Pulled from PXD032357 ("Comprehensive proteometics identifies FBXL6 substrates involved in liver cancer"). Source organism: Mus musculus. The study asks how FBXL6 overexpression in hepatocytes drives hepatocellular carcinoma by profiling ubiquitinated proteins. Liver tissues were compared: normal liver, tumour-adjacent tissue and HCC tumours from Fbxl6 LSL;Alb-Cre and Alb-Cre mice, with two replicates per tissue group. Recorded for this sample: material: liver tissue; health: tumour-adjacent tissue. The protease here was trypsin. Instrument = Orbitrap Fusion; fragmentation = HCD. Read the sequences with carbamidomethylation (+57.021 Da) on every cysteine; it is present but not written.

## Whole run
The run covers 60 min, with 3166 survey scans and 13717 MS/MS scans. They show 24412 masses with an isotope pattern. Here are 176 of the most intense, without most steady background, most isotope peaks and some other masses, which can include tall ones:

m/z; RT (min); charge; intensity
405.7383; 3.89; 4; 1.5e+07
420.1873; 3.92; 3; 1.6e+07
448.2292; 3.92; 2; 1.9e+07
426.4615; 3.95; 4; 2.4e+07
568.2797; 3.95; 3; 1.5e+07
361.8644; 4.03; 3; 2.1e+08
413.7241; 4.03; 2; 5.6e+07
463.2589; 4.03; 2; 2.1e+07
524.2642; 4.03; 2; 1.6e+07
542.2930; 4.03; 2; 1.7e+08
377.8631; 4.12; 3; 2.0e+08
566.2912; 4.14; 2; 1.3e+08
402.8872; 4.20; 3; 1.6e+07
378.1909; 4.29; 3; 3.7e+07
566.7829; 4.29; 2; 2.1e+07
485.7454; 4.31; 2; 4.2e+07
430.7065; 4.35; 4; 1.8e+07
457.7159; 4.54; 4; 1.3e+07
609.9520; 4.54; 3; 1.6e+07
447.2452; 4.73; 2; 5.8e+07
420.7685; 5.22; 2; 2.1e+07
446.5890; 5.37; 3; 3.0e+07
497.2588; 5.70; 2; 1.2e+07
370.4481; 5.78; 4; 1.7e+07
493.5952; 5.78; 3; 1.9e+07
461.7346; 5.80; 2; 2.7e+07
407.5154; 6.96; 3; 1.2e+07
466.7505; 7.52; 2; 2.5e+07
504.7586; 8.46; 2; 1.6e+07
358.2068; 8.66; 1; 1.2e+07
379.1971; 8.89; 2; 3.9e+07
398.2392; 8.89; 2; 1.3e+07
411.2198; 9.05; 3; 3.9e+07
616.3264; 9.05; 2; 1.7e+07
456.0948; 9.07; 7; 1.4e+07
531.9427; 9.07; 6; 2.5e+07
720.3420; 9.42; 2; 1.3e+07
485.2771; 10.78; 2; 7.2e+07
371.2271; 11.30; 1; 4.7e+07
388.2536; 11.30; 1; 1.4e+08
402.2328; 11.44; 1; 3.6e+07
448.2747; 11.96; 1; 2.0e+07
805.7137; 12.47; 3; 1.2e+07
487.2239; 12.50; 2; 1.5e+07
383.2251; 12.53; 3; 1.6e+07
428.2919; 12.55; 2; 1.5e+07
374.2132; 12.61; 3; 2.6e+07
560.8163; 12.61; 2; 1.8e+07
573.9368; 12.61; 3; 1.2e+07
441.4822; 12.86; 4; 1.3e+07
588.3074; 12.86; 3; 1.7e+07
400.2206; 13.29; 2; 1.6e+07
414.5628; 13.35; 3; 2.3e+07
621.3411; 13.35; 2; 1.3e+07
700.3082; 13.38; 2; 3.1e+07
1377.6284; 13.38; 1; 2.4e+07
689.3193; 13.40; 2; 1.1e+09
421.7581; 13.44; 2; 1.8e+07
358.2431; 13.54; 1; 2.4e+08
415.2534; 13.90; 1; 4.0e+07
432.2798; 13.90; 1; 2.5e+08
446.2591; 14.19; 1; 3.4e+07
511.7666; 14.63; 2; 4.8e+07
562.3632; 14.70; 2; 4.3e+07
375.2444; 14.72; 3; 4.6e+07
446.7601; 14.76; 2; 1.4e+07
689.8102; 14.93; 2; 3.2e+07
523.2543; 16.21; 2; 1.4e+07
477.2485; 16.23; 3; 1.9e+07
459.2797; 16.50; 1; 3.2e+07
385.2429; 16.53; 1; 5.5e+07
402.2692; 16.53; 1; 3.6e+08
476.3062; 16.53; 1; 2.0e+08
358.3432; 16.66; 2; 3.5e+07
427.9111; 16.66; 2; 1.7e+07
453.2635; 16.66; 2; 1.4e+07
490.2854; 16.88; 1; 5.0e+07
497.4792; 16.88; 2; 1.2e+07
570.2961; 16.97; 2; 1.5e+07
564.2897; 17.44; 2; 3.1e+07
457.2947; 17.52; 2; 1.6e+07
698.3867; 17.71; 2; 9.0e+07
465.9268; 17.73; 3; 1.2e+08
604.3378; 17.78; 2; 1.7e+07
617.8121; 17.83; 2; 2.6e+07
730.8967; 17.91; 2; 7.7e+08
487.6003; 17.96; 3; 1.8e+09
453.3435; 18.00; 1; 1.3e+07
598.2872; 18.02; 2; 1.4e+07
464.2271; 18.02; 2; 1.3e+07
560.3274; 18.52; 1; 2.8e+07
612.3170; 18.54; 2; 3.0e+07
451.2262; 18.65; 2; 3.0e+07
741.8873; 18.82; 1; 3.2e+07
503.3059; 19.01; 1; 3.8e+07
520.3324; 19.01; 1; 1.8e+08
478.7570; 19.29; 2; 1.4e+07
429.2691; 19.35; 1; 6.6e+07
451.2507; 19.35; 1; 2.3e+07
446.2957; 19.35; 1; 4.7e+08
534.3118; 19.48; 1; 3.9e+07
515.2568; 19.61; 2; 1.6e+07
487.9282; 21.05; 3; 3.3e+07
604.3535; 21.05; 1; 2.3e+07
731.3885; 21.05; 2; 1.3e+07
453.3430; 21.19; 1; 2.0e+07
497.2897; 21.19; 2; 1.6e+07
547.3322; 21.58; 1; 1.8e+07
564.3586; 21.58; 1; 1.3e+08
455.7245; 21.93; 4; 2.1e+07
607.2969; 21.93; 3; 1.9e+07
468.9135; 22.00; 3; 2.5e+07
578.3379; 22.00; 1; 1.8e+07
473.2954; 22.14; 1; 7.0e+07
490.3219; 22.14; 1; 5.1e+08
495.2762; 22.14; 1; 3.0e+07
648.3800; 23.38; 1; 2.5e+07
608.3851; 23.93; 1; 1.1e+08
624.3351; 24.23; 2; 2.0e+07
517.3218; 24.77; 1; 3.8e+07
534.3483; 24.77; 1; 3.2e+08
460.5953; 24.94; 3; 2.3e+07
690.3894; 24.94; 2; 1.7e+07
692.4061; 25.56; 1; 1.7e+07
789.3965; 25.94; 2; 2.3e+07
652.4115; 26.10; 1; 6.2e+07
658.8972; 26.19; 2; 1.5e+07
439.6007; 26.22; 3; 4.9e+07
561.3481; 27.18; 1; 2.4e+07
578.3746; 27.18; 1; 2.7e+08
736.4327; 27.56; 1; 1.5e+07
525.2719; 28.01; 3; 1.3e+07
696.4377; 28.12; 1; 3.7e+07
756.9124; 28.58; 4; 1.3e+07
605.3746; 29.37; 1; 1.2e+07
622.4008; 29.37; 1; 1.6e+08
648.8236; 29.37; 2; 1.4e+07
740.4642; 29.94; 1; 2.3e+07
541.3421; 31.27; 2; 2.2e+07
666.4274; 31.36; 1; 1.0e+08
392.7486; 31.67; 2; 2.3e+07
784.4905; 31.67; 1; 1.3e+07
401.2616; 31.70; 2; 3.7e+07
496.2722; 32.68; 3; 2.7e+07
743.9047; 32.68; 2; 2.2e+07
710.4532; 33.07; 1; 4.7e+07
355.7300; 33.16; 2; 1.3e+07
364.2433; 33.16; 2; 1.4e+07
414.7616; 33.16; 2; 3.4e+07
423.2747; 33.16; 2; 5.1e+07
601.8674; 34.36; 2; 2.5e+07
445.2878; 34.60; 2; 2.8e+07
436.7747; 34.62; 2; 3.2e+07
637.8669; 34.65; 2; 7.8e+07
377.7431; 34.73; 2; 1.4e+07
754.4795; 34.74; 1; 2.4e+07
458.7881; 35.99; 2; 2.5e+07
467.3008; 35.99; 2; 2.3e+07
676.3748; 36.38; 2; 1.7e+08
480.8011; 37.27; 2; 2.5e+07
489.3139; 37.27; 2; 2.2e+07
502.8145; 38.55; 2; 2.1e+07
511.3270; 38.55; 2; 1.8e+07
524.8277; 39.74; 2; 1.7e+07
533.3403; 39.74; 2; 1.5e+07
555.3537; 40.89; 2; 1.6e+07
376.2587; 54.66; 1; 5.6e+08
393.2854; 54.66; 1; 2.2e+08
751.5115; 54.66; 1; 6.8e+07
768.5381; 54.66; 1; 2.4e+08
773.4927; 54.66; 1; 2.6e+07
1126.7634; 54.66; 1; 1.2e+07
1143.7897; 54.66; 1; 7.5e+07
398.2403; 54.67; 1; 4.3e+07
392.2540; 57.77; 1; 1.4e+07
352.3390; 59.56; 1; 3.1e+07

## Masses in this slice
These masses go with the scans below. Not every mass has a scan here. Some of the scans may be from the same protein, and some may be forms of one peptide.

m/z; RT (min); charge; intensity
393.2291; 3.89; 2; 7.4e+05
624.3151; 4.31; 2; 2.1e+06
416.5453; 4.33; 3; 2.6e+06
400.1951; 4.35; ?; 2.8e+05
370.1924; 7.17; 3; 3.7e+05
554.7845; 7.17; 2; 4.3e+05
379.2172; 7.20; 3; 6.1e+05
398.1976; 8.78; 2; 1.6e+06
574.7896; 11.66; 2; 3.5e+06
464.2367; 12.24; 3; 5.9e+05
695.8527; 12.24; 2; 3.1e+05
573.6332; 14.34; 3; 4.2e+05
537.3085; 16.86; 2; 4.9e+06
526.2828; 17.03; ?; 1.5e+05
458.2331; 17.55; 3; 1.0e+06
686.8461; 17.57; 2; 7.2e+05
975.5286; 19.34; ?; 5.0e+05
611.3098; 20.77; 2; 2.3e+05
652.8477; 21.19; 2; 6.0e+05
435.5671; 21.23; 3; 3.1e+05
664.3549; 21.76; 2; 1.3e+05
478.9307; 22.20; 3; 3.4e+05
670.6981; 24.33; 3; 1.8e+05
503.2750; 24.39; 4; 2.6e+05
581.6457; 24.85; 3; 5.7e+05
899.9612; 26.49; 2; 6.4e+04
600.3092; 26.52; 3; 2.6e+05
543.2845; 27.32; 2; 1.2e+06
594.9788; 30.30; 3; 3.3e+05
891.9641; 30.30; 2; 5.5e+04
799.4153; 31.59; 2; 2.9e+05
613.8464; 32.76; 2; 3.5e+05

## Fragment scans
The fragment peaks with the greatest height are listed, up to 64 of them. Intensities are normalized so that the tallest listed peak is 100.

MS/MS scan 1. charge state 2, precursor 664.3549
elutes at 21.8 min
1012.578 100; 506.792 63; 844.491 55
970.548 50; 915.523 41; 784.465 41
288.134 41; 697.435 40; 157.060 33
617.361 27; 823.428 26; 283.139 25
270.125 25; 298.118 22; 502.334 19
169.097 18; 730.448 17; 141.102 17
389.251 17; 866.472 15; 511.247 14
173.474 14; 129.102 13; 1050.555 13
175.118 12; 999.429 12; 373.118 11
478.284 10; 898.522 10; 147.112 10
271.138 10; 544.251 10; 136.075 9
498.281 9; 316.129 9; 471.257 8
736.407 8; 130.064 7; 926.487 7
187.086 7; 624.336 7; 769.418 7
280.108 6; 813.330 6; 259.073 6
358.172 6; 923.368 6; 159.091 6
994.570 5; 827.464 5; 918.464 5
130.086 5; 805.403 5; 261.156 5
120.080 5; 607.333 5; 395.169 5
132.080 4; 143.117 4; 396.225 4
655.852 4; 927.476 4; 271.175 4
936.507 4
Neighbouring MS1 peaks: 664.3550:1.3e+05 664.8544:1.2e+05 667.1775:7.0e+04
Likeliest peptide: EWPANLDLK(gg)K
ID confidence: firm, 99%
Labelled peaks:
147.112 → y1
389.251 → y2
502.334 → y3
617.361 → y4
730.448 → y5
844.491 → y6
915.523 → y7
1012.578 → y8
506.792 → y8++
316.129 → b2
129.102 → y1-H2O
130.086 → y1-NH3
827.464 → y6-NH3
994.570 → y8-H2O
498.281 → y8-NH3++
298.118 → b2-H2O
395.169 → b3-H2O
288.134 → a2
141.102 → PA-CO internal
169.097 → PA internal
283.139 → PAN internal
396.225 → PANL internal
471.257 → DLK(gg) internal
511.247 → PANLD internal
624.336 → PANLDL internal
159.091 → immonium W

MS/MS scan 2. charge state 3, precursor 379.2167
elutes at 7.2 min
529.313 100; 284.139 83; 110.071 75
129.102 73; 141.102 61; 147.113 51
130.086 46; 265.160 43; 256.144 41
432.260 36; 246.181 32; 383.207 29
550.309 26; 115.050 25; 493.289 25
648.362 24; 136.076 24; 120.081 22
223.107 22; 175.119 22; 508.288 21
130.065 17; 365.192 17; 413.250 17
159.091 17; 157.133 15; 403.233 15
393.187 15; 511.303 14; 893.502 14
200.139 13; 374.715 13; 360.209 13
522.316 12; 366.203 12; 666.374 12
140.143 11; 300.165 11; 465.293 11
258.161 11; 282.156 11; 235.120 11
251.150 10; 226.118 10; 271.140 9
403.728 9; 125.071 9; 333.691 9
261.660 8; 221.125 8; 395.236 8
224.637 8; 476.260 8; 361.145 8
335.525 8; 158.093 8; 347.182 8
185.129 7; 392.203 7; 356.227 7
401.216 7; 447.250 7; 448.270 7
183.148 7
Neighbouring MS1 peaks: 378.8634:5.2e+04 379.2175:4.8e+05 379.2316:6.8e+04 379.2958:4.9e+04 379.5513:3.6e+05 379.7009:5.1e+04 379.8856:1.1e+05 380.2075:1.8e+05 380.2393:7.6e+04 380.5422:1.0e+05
Likeliest peptide: K(gg)NIHPWVK
ID confidence: firm, 99%
Labelled peaks:
147.113 → y1
246.181 → y2
432.260 → y3
529.313 → y4
265.160 → y4++
666.374 → y5
333.691 → y5++
893.502 → y7
447.250 → y7++
129.102 → y1-H2O
130.086 → y1-NH3
511.303 → y4-H2O
365.192 → NIH internal
383.207 → PWV internal
110.071 → immonium H
159.091 → immonium W

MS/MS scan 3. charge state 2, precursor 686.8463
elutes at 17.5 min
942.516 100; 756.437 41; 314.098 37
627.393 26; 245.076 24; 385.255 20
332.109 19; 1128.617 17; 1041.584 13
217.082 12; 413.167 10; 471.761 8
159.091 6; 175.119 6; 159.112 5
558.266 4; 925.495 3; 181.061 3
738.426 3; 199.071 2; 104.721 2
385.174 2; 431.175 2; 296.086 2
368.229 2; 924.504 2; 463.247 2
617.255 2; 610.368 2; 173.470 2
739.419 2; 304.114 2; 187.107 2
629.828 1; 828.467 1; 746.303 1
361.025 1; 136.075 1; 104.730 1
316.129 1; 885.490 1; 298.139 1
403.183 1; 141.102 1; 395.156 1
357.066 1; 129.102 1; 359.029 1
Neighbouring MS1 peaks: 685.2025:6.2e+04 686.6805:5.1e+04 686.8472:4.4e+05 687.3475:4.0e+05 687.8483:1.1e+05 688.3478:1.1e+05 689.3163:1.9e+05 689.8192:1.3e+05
Likeliest peptide: DESVWEK(gg)PLR
ID confidence: firm, 99%
Labelled peaks:
175.119 → y1
385.255 → y3
627.393 → y4
756.437 → y5
942.516 → y6
471.761 → y6++
1041.584 → y7
1128.617 → y8
245.076 → b2
332.109 → b3
431.175 → b4
617.255 → b5
746.303 → b6
368.229 → y3-NH3
610.368 → y4-NH3
738.426 → y5-H2O
924.504 → y6-H2O
925.495 → y6-NH3
463.247 → y6-NH3++
314.098 → b3-H2O
413.167 → b4-H2O
217.082 → a2
304.114 → a3
403.183 → a4
159.112 → SV-CO internal
187.107 → SV internal
316.129 → WE internal
558.266 → WEK(gg) internal
159.091 → immonium W

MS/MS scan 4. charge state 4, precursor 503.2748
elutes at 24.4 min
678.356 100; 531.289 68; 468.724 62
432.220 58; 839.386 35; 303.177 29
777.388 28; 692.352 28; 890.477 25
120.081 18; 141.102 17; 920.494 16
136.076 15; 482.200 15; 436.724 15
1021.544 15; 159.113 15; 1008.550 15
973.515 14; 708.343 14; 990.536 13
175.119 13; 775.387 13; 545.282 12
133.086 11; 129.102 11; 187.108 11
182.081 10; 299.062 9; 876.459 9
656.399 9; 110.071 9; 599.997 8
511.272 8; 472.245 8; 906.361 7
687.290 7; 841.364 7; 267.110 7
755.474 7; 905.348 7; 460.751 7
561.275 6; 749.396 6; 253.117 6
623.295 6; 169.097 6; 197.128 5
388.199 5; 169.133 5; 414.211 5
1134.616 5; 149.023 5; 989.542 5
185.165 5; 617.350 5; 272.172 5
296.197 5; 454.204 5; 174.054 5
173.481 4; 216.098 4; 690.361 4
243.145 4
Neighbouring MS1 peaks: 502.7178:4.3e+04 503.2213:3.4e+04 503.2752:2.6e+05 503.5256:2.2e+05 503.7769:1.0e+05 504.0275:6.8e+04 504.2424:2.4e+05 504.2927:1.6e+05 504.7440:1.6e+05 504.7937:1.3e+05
Likeliest peptide: VSQEHPVVLTK(gg)FVEGAR
ID confidence: firm, 99%
Labelled peaks:
175.119 → y1
303.177 → y3
432.220 → y4
531.289 → y5
678.356 → y6
920.494 → y7
460.751 → y7++
1021.544 → y8
511.272 → y8++
1134.616 → y9
617.350 → y10++
187.108 → b2
777.388 → b7
876.459 → b8
989.542 → b9
414.211 → y4-H2O
169.097 → b2-H2O
159.113 → a2
749.396 → a7
169.133 → PV-CO internal
197.128 → PV internal
216.098 → SQ internal
267.110 → EH internal
296.197 → PVV internal
482.200 → SQEH internal
110.071 → immonium H
120.081 → immonium F

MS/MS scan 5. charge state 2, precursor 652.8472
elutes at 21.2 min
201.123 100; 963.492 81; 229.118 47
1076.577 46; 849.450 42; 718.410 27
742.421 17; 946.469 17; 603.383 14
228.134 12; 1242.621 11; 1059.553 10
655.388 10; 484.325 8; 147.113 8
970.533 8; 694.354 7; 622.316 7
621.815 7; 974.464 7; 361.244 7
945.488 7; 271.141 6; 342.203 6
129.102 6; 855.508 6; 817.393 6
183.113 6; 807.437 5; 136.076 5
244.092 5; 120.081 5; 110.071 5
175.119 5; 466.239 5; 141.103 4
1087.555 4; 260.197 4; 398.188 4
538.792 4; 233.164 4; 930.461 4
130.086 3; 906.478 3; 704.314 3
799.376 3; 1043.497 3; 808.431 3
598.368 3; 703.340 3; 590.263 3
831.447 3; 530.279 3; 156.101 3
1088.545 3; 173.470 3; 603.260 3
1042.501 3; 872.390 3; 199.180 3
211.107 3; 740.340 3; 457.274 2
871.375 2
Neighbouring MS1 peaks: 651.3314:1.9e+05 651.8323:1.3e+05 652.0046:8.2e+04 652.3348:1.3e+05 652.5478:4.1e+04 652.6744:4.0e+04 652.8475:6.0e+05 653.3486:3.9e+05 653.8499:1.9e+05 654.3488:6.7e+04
Likeliest peptide: DILNMDK(gg)TLK
ID confidence: firm, 99%
Labelled peaks:
147.113 → y1
260.197 → y2
361.244 → y3
603.383 → y4
718.410 → y5
849.450 → y6
963.492 → y7
1076.577 → y8
538.792 → y8++
229.118 → b2
342.203 → b3
129.102 → y1-H2O
130.086 → y1-NH3
831.447 → y6-H2O
945.488 → y7-H2O
946.469 → y7-NH3
1059.553 → y8-NH3
530.279 → y8-NH3++
211.107 → b2-H2O
201.123 → a2
228.134 → LN internal
457.274 → K(gg)TL internal
590.263 → MDK(gg)T internal

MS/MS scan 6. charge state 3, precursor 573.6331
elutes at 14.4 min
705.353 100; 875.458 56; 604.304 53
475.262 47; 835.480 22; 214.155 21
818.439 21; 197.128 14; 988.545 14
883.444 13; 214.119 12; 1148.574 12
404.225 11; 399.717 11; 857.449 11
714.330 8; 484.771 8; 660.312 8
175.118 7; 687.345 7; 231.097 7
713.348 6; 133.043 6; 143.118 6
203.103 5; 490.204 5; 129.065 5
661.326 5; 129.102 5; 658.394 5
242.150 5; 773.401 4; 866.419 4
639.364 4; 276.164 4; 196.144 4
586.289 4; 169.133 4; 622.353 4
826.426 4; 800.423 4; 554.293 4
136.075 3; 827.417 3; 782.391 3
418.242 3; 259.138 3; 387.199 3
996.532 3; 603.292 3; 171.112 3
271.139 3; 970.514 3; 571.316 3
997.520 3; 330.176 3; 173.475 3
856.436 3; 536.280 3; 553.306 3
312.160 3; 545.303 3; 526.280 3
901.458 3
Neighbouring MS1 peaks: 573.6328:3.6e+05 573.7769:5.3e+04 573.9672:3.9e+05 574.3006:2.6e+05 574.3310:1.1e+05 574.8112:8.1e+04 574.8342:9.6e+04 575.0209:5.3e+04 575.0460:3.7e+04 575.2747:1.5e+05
Likeliest peptide: QISK(gg)CLGLTEAQTR
ID confidence: firm, 99%
Labelled peaks:
175.118 → y1
276.164 → y2
404.225 → y3
475.262 → y4
604.304 → y5
705.353 → y6
818.439 → y7
875.458 → y8
988.545 → y9
1148.574 → y10
242.150 → b2
571.316 → b4
901.458 → b7
259.138 → y2-NH3
387.199 → y3-NH3
586.289 → y5-H2O
687.345 → y6-H2O
800.423 → y7-H2O
857.449 → y8-H2O
553.306 → b4-H2O
554.293 → b4-NH3
713.348 → b5-H2O
714.330 → b5-NH3
826.426 → b6-H2O
827.417 → b6-NH3
883.444 → b7-H2O
996.532 → b8-H2O
997.520 → b8-NH3
214.155 → a2
143.118 → LG-CO internal
171.112 → LG internal
203.103 → TE-CO internal
231.097 → TE internal
330.176 → SK(gg) internal
490.204 → SK(gg)C internal
603.292 → ISK(gg)C internal
133.043 → immonium C(cam)

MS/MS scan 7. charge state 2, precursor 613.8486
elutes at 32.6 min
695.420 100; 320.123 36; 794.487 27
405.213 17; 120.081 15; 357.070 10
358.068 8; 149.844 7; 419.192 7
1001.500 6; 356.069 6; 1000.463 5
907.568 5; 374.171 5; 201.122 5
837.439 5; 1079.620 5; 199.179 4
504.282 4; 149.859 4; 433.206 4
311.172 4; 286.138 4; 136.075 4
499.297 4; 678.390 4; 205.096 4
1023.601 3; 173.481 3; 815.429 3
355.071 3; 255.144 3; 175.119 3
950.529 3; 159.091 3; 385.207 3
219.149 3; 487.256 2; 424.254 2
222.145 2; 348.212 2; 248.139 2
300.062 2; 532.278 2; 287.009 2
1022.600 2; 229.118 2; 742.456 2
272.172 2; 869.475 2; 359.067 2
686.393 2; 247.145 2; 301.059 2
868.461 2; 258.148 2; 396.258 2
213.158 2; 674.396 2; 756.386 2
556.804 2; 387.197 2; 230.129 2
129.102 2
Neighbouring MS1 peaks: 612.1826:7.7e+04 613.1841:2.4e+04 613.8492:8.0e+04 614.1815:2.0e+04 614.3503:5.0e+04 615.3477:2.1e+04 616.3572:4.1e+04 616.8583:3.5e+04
Likeliest peptide: FGDIVPVNLPR
ID confidence: firm, 99%
Labelled peaks:
175.119 → y1
272.172 → y2
499.297 → y4
695.420 → y6
348.212 → y6++
794.487 → y7
907.568 → y8
1022.600 → y9
1079.620 → y10
205.096 → b2
320.123 → b3
433.206 → b4
532.278 → b5
255.144 → y2-NH3
678.390 → y6-NH3
405.213 → a4
504.282 → a5
201.122 → DI-CO internal
213.158 → IV internal
229.118 → DI internal
286.138 → GDI internal
311.172 → PVN internal
385.207 → GDIV internal
424.254 → PVNL internal
120.081 → immonium F

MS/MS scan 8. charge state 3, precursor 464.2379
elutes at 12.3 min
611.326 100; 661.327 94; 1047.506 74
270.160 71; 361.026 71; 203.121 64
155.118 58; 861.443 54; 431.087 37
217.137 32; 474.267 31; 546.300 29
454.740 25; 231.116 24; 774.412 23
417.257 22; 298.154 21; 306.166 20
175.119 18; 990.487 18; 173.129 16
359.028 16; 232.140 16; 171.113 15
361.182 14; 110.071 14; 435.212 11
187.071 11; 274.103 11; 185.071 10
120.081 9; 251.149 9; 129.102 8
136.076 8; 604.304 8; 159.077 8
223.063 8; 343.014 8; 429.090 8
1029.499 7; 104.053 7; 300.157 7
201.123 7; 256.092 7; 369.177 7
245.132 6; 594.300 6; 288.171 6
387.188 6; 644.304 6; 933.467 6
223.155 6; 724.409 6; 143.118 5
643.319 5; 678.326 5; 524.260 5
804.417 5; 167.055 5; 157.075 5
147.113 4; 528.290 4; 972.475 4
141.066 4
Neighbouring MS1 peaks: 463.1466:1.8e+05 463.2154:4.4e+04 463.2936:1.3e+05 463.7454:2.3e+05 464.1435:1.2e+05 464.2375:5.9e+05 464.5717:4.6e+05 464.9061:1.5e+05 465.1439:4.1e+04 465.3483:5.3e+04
Likeliest peptide: VMIGESIDEK(gg)R
ID confidence: firm, 99%
Labelled peaks:
175.119 → y1
417.257 → y2
546.300 → y3
661.327 → y4
774.412 → y5
861.443 → y6
990.487 → y7
1047.506 → y8
524.260 → y8++
231.116 → b2
528.290 → y3-H2O
643.319 → y4-H2O
644.304 → y4-NH3
972.475 → y7-H2O
1029.499 → y8-H2O
203.121 → a2
256.092 → GES-H2O internal
274.103 → GES internal
300.157 → IGE internal
387.188 → IGES internal
104.053 → immonium M

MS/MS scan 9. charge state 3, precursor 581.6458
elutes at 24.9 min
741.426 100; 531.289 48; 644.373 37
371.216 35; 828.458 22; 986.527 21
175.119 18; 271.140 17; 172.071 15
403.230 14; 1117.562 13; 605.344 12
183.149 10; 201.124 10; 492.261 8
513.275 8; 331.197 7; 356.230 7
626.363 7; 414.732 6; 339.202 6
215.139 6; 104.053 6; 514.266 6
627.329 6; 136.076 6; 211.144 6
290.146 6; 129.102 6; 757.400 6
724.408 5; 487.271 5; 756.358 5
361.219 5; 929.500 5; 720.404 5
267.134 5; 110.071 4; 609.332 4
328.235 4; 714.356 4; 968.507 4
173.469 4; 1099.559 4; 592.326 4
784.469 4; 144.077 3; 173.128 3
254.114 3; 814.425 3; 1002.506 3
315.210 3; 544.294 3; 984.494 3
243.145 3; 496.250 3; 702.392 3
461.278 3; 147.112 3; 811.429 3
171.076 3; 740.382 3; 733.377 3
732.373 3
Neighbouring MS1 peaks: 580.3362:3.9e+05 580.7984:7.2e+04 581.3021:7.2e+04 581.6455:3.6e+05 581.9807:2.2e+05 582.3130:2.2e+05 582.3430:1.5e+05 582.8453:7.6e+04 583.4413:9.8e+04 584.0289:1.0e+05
Likeliest peptide: NGVK(gg)IMGTSPLQIDR
ID confidence: firm, 99%
Labelled peaks:
175.119 → y1
290.146 → y2
403.230 → y3
531.289 → y4
644.373 → y5
741.426 → y6
371.216 → y6++
828.458 → y7
414.732 → y7++
929.500 → y8
986.527 → y9
1117.562 → y10
172.071 → b2
271.140 → b3
513.275 → b4
626.363 → b5
757.400 → b6
814.425 → b7
1002.506 → b9
1099.559 → b10
514.266 → y4-NH3
811.429 → y7-NH3
968.507 → y9-H2O
254.114 → b3-NH3
496.250 → b4-NH3
609.332 → b5-NH3
740.382 → b6-NH3
984.494 → b9-H2O
144.077 → a2
243.145 → a3
183.149 → PL-CO internal
211.144 → PL internal
328.235 → K(gg)I-CO internal
339.202 → PLQ internal
356.230 → K(gg)I internal
487.271 → K(gg)IM internal
544.294 → K(gg)IMG internal
104.053 → immonium M

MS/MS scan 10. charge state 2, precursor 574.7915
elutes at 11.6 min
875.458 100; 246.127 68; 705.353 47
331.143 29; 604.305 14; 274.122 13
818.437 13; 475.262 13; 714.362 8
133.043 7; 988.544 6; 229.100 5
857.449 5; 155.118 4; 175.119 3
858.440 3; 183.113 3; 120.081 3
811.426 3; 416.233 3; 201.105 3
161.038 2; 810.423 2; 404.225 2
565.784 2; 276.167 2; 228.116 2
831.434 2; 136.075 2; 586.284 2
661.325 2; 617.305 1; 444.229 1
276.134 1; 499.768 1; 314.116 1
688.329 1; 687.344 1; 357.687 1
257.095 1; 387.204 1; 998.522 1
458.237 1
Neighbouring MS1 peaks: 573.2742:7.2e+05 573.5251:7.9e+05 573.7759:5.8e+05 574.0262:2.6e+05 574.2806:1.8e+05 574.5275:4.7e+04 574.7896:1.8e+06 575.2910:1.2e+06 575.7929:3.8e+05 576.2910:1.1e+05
Against scan 6, the neutral mass is about 570.31 Da lighter. Shared peaks include scan 6's y2, y3, y4, y5, y6, y7, y8 and y9. Moved by the same mass: that scan's b7 to 331.143 (b3 here).
Likeliest peptide: CLGLTEAQTR
ID confidence: firm, 99%
Labelled peaks:
175.119 → y1
276.167 → y2
404.225 → y3
475.262 → y4
604.305 → y5
705.353 → y6
818.437 → y7
875.458 → y8
988.544 → y9
274.122 → b2
331.143 → b3
444.229 → b4
458.237 → y4-NH3
687.344 → y6-H2O
688.329 → y6-NH3
857.449 → y8-H2O
858.440 → y8-NH3
133.043 → a1
246.127 → a2
416.233 → a4
565.784 → precursor-H2O++

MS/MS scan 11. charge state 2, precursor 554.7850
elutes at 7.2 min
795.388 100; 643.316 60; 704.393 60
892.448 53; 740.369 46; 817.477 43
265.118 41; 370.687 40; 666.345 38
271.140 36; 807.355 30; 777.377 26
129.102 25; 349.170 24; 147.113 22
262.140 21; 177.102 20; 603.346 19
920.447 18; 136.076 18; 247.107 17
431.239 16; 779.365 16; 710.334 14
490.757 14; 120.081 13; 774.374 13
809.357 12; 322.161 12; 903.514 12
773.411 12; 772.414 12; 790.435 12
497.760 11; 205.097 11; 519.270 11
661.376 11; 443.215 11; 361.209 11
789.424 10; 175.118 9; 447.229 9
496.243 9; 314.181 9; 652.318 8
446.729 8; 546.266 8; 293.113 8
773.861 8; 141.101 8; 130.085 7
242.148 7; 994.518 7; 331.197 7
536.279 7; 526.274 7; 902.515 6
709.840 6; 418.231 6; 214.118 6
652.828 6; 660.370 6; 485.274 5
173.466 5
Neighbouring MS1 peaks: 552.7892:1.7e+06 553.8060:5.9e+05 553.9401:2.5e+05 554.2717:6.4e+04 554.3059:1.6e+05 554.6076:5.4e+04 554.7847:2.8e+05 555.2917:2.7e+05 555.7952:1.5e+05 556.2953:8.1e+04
Likeliest peptide: AK(gg)EIGFSDK
ID confidence: firm, 99%
Labelled peaks:
147.113 → y1
262.140 → y2
349.170 → y3
496.243 → y4
666.345 → y6
795.388 → y7
519.270 → y8++
314.181 → b2
129.102 → y1-H2O
130.085 → y1-NH3
777.377 → y7-H2O
546.266 → precursor-NH3++
485.274 → K(gg)EI internal
120.081 → immonium F

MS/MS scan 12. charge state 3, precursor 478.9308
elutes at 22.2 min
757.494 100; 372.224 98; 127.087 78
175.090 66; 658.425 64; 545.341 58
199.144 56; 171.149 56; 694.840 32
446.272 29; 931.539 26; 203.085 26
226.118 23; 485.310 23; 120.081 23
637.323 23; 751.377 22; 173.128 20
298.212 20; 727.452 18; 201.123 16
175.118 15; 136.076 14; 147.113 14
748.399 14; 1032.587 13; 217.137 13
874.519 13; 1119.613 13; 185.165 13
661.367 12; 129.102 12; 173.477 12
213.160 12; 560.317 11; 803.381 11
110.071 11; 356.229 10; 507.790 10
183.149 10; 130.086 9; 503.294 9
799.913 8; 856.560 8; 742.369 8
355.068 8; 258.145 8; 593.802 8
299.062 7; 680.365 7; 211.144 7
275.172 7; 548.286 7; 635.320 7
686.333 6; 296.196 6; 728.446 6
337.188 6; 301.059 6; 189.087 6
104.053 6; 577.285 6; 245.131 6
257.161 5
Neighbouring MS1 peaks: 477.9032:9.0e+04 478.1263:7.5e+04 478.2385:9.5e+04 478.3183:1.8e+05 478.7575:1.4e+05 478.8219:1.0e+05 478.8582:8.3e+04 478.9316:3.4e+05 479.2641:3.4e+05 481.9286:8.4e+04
Likeliest peptide: AMLSTGFK(gg)IPQK
ID confidence: firm, 99%
Labelled peaks:
147.113 → y1
275.172 → y2
372.224 → y3
485.310 → y4
727.452 → y5
874.519 → y6
931.539 → y7
1032.587 → y8
1119.613 → y9
560.317 → y9++
203.085 → b2
129.102 → y1-H2O
130.086 → y1-NH3
257.161 → y2-H2O
258.145 → y2-NH3
507.790 → y8-H2O++
175.090 → a2
548.286 → TGFK(gg) internal
104.053 → immonium M
120.081 → immonium F

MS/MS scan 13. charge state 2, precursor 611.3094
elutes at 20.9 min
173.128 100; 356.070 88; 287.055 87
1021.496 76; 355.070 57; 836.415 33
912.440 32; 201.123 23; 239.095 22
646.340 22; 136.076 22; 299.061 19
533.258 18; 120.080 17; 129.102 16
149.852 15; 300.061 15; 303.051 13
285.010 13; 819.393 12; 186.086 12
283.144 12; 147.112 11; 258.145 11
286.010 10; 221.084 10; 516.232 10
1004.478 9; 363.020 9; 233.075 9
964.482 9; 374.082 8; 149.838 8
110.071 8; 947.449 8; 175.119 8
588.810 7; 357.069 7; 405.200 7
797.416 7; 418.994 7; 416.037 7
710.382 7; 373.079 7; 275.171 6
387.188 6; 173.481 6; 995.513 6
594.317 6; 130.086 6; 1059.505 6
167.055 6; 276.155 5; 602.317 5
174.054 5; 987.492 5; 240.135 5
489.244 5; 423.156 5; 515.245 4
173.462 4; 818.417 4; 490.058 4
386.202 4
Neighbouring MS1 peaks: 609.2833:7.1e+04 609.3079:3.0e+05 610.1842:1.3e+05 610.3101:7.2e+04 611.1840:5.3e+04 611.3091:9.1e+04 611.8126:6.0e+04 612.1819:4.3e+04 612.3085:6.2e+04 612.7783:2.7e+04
Likeliest peptide: SLGQW(kyn)LQEEK
ID confidence: good, 90%
Labelled peaks:
147.112 → y1
276.155 → y2
405.200 → y3
533.258 → y4
646.340 → y5
836.415 → y6
964.482 → y7
1021.496 → y8
201.123 → b2
258.145 → b3
386.202 → b4
129.102 → y1-H2O
130.086 → y1-NH3
387.188 → y3-H2O
515.245 → y4-H2O
516.232 → y4-NH3
819.393 → y6-NH3
947.449 → y7-NH3
1004.478 → y8-NH3
240.135 → b3-H2O
173.128 → a2
489.244 → LGQW(kyn) internal

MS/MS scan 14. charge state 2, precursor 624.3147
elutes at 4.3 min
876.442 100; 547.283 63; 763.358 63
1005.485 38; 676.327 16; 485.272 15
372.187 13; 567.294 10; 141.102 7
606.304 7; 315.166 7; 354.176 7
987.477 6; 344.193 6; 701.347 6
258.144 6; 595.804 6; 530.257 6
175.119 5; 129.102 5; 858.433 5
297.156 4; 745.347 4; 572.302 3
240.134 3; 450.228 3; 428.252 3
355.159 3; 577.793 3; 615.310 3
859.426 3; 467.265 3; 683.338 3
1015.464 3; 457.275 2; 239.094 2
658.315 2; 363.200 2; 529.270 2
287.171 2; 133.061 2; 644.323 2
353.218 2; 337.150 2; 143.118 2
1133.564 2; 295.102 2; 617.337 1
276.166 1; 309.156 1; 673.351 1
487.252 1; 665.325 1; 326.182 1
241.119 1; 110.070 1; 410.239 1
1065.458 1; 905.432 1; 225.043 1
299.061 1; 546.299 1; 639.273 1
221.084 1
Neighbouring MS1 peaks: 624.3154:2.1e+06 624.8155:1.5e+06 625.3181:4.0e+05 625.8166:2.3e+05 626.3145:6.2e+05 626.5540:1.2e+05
Likeliest peptide: K(gg)ELSEPSSTR
ID confidence: firm, 99%
Labelled peaks:
175.119 → y1
276.166 → y2
363.200 → y3
450.228 → y4
547.283 → y5
676.327 → y6
763.358 → y7
876.442 → y8
1005.485 → y9
372.187 → b2
485.272 → b3
572.302 → b4
701.347 → b5
529.270 → y5-H2O
530.257 → y5-NH3
658.315 → y6-H2O
745.347 → y7-H2O
858.433 → y8-H2O
987.477 → y9-H2O
354.176 → b2-H2O
355.159 → b2-NH3
467.265 → b3-H2O
683.338 → b5-H2O
344.193 → a2
457.275 → a3
673.351 → a5
615.310 → precursor-H2O++

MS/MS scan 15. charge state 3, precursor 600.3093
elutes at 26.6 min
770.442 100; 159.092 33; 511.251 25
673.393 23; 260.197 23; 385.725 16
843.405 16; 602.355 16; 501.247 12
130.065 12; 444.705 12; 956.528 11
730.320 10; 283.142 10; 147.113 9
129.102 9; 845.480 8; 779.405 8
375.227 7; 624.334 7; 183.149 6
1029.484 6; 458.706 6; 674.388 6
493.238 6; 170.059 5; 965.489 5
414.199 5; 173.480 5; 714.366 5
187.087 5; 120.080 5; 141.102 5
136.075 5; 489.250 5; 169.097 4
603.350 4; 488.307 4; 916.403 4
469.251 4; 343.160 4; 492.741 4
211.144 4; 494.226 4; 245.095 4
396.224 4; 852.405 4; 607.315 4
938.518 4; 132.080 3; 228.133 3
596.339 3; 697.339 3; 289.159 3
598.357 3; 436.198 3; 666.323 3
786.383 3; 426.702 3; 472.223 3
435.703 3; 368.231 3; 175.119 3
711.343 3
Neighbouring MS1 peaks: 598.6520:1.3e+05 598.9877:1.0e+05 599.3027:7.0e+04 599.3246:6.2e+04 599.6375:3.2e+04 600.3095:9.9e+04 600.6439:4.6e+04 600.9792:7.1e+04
Likeliest peptide: LPM(ox)NK(gg)EWPANLDLK
ID confidence: firm, 99%
Labelled peaks:
147.113 → y1
260.197 → y2
375.227 → y3
488.307 → y4
602.355 → y5
673.393 → y6
770.442 → y7
385.725 → y7++
956.528 → y8
211.144 → b2
472.223 → b4
714.366 → b5
843.405 → b6
1029.484 → b7
129.102 → y1-H2O
938.518 → y8-H2O
786.383 → y12-NH3++
697.339 → b5-NH3
779.405 → b6-CH4SO
965.489 → b7-CH4SO
183.149 → a2
141.102 → PA-CO internal
169.097 → PA internal
228.133 → NL internal
245.095 → PM(ox) internal
283.142 → PAN internal
343.160 → NLD internal
396.224 → PANL internal
414.199 → ANLD internal
511.251 → PANLD internal
624.334 → PANLDL internal
730.320 → PM(ox)NK(gg)E internal
916.403 → PM(ox)NK(gg)EW internal
159.092 → immonium W

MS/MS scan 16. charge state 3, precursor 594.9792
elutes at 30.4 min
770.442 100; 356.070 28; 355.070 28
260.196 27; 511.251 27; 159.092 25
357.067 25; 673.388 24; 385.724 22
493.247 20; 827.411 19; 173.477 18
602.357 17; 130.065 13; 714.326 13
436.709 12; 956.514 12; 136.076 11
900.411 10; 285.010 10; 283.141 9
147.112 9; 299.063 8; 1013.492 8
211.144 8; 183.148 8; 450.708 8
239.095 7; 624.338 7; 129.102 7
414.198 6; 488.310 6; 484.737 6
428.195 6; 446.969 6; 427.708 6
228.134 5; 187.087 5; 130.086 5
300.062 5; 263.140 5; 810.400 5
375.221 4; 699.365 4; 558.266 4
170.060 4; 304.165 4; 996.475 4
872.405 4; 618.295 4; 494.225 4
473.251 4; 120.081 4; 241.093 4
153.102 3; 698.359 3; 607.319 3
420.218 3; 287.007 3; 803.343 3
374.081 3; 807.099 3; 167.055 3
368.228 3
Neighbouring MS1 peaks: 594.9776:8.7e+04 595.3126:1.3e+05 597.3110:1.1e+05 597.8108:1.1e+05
Against scan 15, this peptide measures about 15.99 Da lighter. The peaks in common include scan 15's y2, y3, y4, y5, y6, y7, y7++ and y8. Moved by the same mass: scan 15's b5 to 698.359, b6 to 827.411, b7 to 1013.492.
Likeliest peptide: LPMNK(gg)EWPANLDLK
ID confidence: firm, 99%
Labelled peaks:
147.112 → y1
260.196 → y2
375.221 → y3
488.310 → y4
602.357 → y5
673.388 → y6
770.442 → y7
385.724 → y7++
956.514 → y8
211.144 → b2
698.359 → b5
827.411 → b6
1013.492 → b7
129.102 → y1-H2O
130.086 → y1-NH3
996.475 → b7-NH3
810.400 → b13-NH3++
183.148 → a2
228.134 → NL internal
283.141 → PAN internal
414.198 → ANLD internal
511.251 → PANLD internal
558.266 → K(gg)EW internal
624.338 → PANLDL internal
714.326 → PMNK(gg)E internal
159.092 → immonium W

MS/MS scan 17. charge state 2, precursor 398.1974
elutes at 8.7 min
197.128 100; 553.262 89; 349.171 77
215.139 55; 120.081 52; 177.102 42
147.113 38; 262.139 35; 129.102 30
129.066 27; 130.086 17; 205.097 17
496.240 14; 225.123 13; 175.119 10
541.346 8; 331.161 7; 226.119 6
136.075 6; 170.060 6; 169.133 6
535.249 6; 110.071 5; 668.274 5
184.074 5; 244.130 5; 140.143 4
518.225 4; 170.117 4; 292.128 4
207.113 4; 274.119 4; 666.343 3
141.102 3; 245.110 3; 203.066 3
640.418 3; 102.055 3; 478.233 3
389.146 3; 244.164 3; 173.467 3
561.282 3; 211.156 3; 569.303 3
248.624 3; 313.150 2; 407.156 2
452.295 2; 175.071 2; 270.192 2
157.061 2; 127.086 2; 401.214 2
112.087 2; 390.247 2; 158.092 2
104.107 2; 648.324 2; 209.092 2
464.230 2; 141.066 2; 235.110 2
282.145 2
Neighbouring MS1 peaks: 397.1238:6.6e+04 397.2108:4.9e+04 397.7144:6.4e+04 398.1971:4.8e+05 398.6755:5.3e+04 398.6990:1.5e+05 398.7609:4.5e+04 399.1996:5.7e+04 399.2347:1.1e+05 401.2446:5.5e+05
Compared with scan 11, the neutral mass is about 313.18 Da lighter. Shared peaks include that scan's y1, y2, y3, y4 and y6.
Likeliest peptide: EIGFSDK
ID confidence: firm, 99%
Labelled peaks:
147.113 → y1
262.139 → y2
349.171 → y3
496.240 → y4
248.624 → y4++
553.262 → y5
666.343 → y6
129.102 → y1-H2O
130.086 → y1-NH3
244.130 → y2-H2O
245.110 → y2-NH3
331.161 → y3-H2O
478.233 → y4-H2O
535.249 → y5-H2O
225.123 → b2-H2O
282.145 → b3-H2O
102.055 → a1
215.139 → a2
175.071 → SD-CO internal
177.102 → GF-CO internal
203.066 → SD internal
205.097 → GF internal
207.113 → FS-CO internal
235.110 → FS internal
274.119 → GFS-H2O internal
292.128 → GFS internal
407.156 → GFSD internal
120.081 → immonium F

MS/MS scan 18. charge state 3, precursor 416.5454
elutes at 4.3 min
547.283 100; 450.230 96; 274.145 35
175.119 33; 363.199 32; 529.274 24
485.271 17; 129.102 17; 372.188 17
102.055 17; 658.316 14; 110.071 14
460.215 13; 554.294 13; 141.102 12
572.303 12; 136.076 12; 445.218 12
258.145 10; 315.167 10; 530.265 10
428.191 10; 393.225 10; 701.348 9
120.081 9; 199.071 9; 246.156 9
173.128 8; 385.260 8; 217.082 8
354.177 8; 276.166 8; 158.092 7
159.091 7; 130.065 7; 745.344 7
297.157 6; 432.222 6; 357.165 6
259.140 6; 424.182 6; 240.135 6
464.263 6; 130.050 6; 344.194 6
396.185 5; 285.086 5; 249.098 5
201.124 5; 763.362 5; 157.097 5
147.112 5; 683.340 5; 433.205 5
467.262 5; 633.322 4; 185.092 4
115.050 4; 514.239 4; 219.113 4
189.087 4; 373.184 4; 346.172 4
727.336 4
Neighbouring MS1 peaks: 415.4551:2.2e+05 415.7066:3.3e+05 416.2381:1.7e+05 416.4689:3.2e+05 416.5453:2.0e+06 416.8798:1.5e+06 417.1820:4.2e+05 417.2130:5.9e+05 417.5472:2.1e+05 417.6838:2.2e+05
The same neutral mass as scan 14, at another charge and at about the same time. The peaks in common include scan 14's b4, b5, y1, y2, y3, y4, y5 and y7.
Likeliest peptide: K(gg)ELSEPSSTR
ID confidence: firm, 99%
Labelled peaks:
175.119 → y1
276.166 → y2
363.199 → y3
450.230 → y4
547.283 → y5
274.145 → y5++
763.362 → y7
372.188 → b2
485.271 → b3
572.303 → b4
701.348 → b5
158.092 → y1-NH3
259.140 → y2-NH3
346.172 → y3-NH3
432.222 → y4-H2O
433.205 → y4-NH3
529.274 → y5-H2O
658.316 → y6-H2O
745.344 → y7-H2O
354.177 → b2-H2O
467.262 → b3-H2O
554.294 → b4-H2O
683.340 → b5-H2O
344.194 → a2
157.097 → PS-CO internal
173.128 → LS-CO internal
185.092 → PS internal
189.087 → ST internal
199.071 → SE-H2O internal
201.124 → LS internal
217.082 → SE internal
102.055 → immonium E

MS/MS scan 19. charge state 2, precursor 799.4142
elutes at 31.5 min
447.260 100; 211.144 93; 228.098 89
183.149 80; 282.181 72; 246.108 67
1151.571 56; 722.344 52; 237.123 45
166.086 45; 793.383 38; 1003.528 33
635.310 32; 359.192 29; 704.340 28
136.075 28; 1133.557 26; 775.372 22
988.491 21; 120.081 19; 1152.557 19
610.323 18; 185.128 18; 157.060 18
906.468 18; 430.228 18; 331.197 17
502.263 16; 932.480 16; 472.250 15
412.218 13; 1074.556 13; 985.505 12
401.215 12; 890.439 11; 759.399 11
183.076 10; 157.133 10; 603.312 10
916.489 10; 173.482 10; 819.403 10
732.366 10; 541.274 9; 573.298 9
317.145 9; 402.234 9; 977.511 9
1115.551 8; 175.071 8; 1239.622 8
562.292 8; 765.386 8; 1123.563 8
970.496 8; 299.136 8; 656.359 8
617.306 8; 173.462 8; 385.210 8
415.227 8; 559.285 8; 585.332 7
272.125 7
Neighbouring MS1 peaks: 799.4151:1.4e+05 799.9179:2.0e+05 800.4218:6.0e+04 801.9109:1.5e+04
Likeliest peptide: SSALASK(gg)ATGYPLAF
ID confidence: firm, 99%
Labelled peaks:
166.086 → y1
237.123 → y2
447.260 → y4
610.323 → y5
175.071 → b2
246.108 → b3
359.192 → b4
430.228 → b5
759.399 → b7
1151.571 → b11
157.060 → b2-H2O
228.098 → b3-H2O
412.218 → b5-H2O
970.496 → b10-H2O
1133.557 → b11-H2O
331.197 → a4
402.234 → a5
157.133 → AL-CO internal
183.149 → PL-CO internal
185.128 → AL internal
211.144 → PL internal
282.181 → PLA internal
401.215 → ASK(gg) internal
415.227 → K(gg)AT internal
472.250 → ASK(gg)A internal
502.263 → SK(gg)AT internal
120.081 → immonium F
136.075 → immonium Y

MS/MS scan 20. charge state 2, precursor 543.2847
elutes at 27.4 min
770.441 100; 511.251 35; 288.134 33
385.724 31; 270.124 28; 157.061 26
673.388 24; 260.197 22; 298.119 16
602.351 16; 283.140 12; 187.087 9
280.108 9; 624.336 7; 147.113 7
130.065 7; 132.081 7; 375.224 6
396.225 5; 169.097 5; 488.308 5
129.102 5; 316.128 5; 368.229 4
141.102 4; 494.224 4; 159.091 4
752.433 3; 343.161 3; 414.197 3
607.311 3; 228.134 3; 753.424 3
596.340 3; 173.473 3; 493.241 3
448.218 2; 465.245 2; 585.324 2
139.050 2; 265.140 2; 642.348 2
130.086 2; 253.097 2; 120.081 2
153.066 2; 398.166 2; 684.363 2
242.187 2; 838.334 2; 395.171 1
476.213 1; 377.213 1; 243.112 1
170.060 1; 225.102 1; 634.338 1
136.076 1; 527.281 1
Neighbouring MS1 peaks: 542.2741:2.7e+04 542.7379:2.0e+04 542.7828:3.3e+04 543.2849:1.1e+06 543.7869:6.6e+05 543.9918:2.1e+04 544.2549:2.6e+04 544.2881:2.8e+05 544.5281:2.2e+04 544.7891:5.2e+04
Against scan 1, this peptide measures about 242.14 Da lighter. Shared peaks include that scan's b2 and y1. Shifted by that mass: scan 1's y3 to 260.197 (y2 here), y4 to 375.224 (y3 here), y5 to 488.308 (y4 here), y6 to 602.351 (y5 here), y7 to 673.388 (y6 here).
Likeliest peptide: EWPANLDLK
ID confidence: firm, 99%
Labelled peaks:
147.113 → y1
260.197 → y2
375.224 → y3
488.308 → y4
602.351 → y5
673.388 → y6
770.441 → y7
385.724 → y7++
316.128 → b2
129.102 → y1-H2O
130.086 → y1-NH3
242.187 → y2-H2O
585.324 → y5-NH3
752.433 → y7-H2O
377.213 → y7-NH3++
298.119 → b2-H2O
395.171 → b3-H2O
288.134 → a2
141.102 → PA-CO internal
169.097 → PA internal
228.134 → NL internal
283.140 → PAN internal
343.161 → NLD internal
396.225 → PANL internal
414.197 → ANLD internal
511.251 → PANLD internal
624.336 → PANLDL internal
159.091 → immonium W

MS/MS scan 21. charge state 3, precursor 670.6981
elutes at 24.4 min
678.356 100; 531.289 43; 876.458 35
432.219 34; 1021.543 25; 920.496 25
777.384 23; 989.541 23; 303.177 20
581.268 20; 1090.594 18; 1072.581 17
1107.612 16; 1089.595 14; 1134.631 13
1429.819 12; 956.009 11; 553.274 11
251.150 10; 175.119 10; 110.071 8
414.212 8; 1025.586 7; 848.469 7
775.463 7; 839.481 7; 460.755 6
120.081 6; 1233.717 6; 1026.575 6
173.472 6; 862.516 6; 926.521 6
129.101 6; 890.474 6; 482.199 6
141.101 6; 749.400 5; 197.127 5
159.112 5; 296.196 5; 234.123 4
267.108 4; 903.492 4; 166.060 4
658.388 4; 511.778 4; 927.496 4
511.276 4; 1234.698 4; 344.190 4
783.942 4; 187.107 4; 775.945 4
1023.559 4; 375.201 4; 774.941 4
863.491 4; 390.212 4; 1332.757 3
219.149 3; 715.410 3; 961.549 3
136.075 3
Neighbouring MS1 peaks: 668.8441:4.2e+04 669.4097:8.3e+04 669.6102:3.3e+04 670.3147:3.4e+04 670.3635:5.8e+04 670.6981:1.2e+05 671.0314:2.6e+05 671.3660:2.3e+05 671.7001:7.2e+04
Same neutral mass as scan 4, at another charge and at about the same time. Shared peaks include that scan's y4, y5, y6, y7, y7++, y8, y8++ and y9.
Likeliest peptide: VSQEHPVVLTK(gg)FVEGAR
ID confidence: firm, 99%
Labelled peaks:
175.119 → y1
303.177 → y3
432.219 → y4
531.289 → y5
678.356 → y6
920.496 → y7
460.755 → y7++
1021.543 → y8
511.276 → y8++
1134.631 → y9
1332.757 → y11
1429.819 → y12
715.410 → y12++
783.942 → y13++
848.469 → y14++
956.009 → y16++
187.107 → b2
581.268 → b5
777.384 → b7
876.458 → b8
989.541 → b9
1090.594 → b10
414.212 → y4-H2O
774.941 → y13-H2O++
903.492 → y15-H2O++
1072.581 → b10-H2O
159.112 → a2
553.274 → a5
961.549 → a9
197.127 → PV internal
267.108 → EH internal
296.196 → PVV internal
344.190 → TK(gg) internal
390.212 → K(gg)F internal
482.199 → SQEH internal
110.071 → immonium H
120.081 → immonium F
511.778 → y8++ iso1

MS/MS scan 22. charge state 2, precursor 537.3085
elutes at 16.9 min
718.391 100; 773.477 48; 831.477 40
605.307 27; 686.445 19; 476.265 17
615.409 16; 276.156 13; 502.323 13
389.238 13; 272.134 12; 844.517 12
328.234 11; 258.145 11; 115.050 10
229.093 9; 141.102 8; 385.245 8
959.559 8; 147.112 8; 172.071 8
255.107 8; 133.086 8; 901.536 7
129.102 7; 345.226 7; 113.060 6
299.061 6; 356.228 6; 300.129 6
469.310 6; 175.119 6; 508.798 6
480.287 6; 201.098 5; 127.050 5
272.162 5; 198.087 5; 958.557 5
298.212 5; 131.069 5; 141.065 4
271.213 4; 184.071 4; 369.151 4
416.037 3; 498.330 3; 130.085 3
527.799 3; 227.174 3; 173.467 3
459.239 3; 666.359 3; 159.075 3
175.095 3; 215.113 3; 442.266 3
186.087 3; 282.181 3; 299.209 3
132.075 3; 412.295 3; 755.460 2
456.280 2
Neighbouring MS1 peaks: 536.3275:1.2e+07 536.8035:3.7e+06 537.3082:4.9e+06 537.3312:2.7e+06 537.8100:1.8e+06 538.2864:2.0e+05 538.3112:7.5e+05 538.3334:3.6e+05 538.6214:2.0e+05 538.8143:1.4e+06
Likeliest peptide: K(gg)LLEMGLR
ID confidence: firm, 99%
Labelled peaks:
175.119 → y1
345.226 → y3
476.265 → y4
605.307 → y5
718.391 → y6
831.477 → y7
356.228 → b2
469.310 → b3
459.239 → y4-NH3
328.234 → a2

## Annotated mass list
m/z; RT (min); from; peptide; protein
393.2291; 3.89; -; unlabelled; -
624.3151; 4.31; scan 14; K(gg)ELSEPSSTR; Cps1
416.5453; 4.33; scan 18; K(gg)ELSEPSSTR; Cps1
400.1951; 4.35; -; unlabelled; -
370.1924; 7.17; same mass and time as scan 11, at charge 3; AK(gg)EIGFSDK; Cps1
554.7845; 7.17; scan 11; AK(gg)EIGFSDK; Cps1
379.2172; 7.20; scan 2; K(gg)NIHPWVK; Cps1
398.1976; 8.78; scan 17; EIGFSDK; Cps1
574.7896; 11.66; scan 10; CLGLTEAQTR; Cps1
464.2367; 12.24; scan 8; VMIGESIDEK(gg)R; Cps1
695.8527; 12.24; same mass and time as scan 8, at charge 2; VMIGESIDEK(gg)R; Cps1
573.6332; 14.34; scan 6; QISK(gg)CLGLTEAQTR; Cps1
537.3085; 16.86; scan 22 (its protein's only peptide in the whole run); K(gg)LLEMGLR; Naprt (rests on one peptide)
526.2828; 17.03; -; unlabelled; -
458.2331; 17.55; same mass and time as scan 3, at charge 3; DESVWEK(gg)PLR; Cyp2d9
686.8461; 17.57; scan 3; DESVWEK(gg)PLR; Cyp2d9
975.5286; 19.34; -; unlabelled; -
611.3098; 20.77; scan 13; SLGQW(kyn)LQEEK; Cps1
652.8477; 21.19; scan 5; DILNMDK(gg)TLK; Cps1
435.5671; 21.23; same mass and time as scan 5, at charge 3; DILNMDK(gg)TLK; Cps1
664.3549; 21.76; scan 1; EWPANLDLK(gg)K; Cps1
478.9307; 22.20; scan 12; AMLSTGFK(gg)IPQK; Cps1
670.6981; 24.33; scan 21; VSQEHPVVLTK(gg)FVEGAR; Cps1
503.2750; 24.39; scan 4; VSQEHPVVLTK(gg)FVEGAR; Cps1
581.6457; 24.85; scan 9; NGVK(gg)IMGTSPLQIDR; Cps1
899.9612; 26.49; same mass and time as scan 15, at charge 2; LPM(ox)NK(gg)EWPANLDLK; Cps1
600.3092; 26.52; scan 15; LPM(ox)NK(gg)EWPANLDLK; Cps1
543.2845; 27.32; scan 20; EWPANLDLK; Cps1
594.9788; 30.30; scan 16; LPMNK(gg)EWPANLDLK; Cps1
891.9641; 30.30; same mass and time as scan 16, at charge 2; LPMNK(gg)EWPANLDLK; Cps1
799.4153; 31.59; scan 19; SSALASK(gg)ATGYPLAF; Cps1
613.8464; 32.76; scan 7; FGDIVPVNLPR; Cyp2d9

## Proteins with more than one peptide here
- Scans 1, 2, 4, 5, 6, 8, 9, 10, 11, 12, 13, 14, 15, 16, 17, 18, 19, 20 and 21: 16 peptides of Carbamoyl-phosphate synthase [ammonia], mitochondrial (Cps1, Q8C196). These scans cover residues 148-157, 722-736, 827-850, 883-892, 907-929, 935-942, 1071-1085, 1158-1174, 1282-1292 and 1349-1360 of its 1500 residues.
- Scans 3 and 7: 2 peptides of Cytochrome P450 2D9 (Cyp2d9, P11714). These scans cover residues 369-379 and 408-417 of its 504 residues.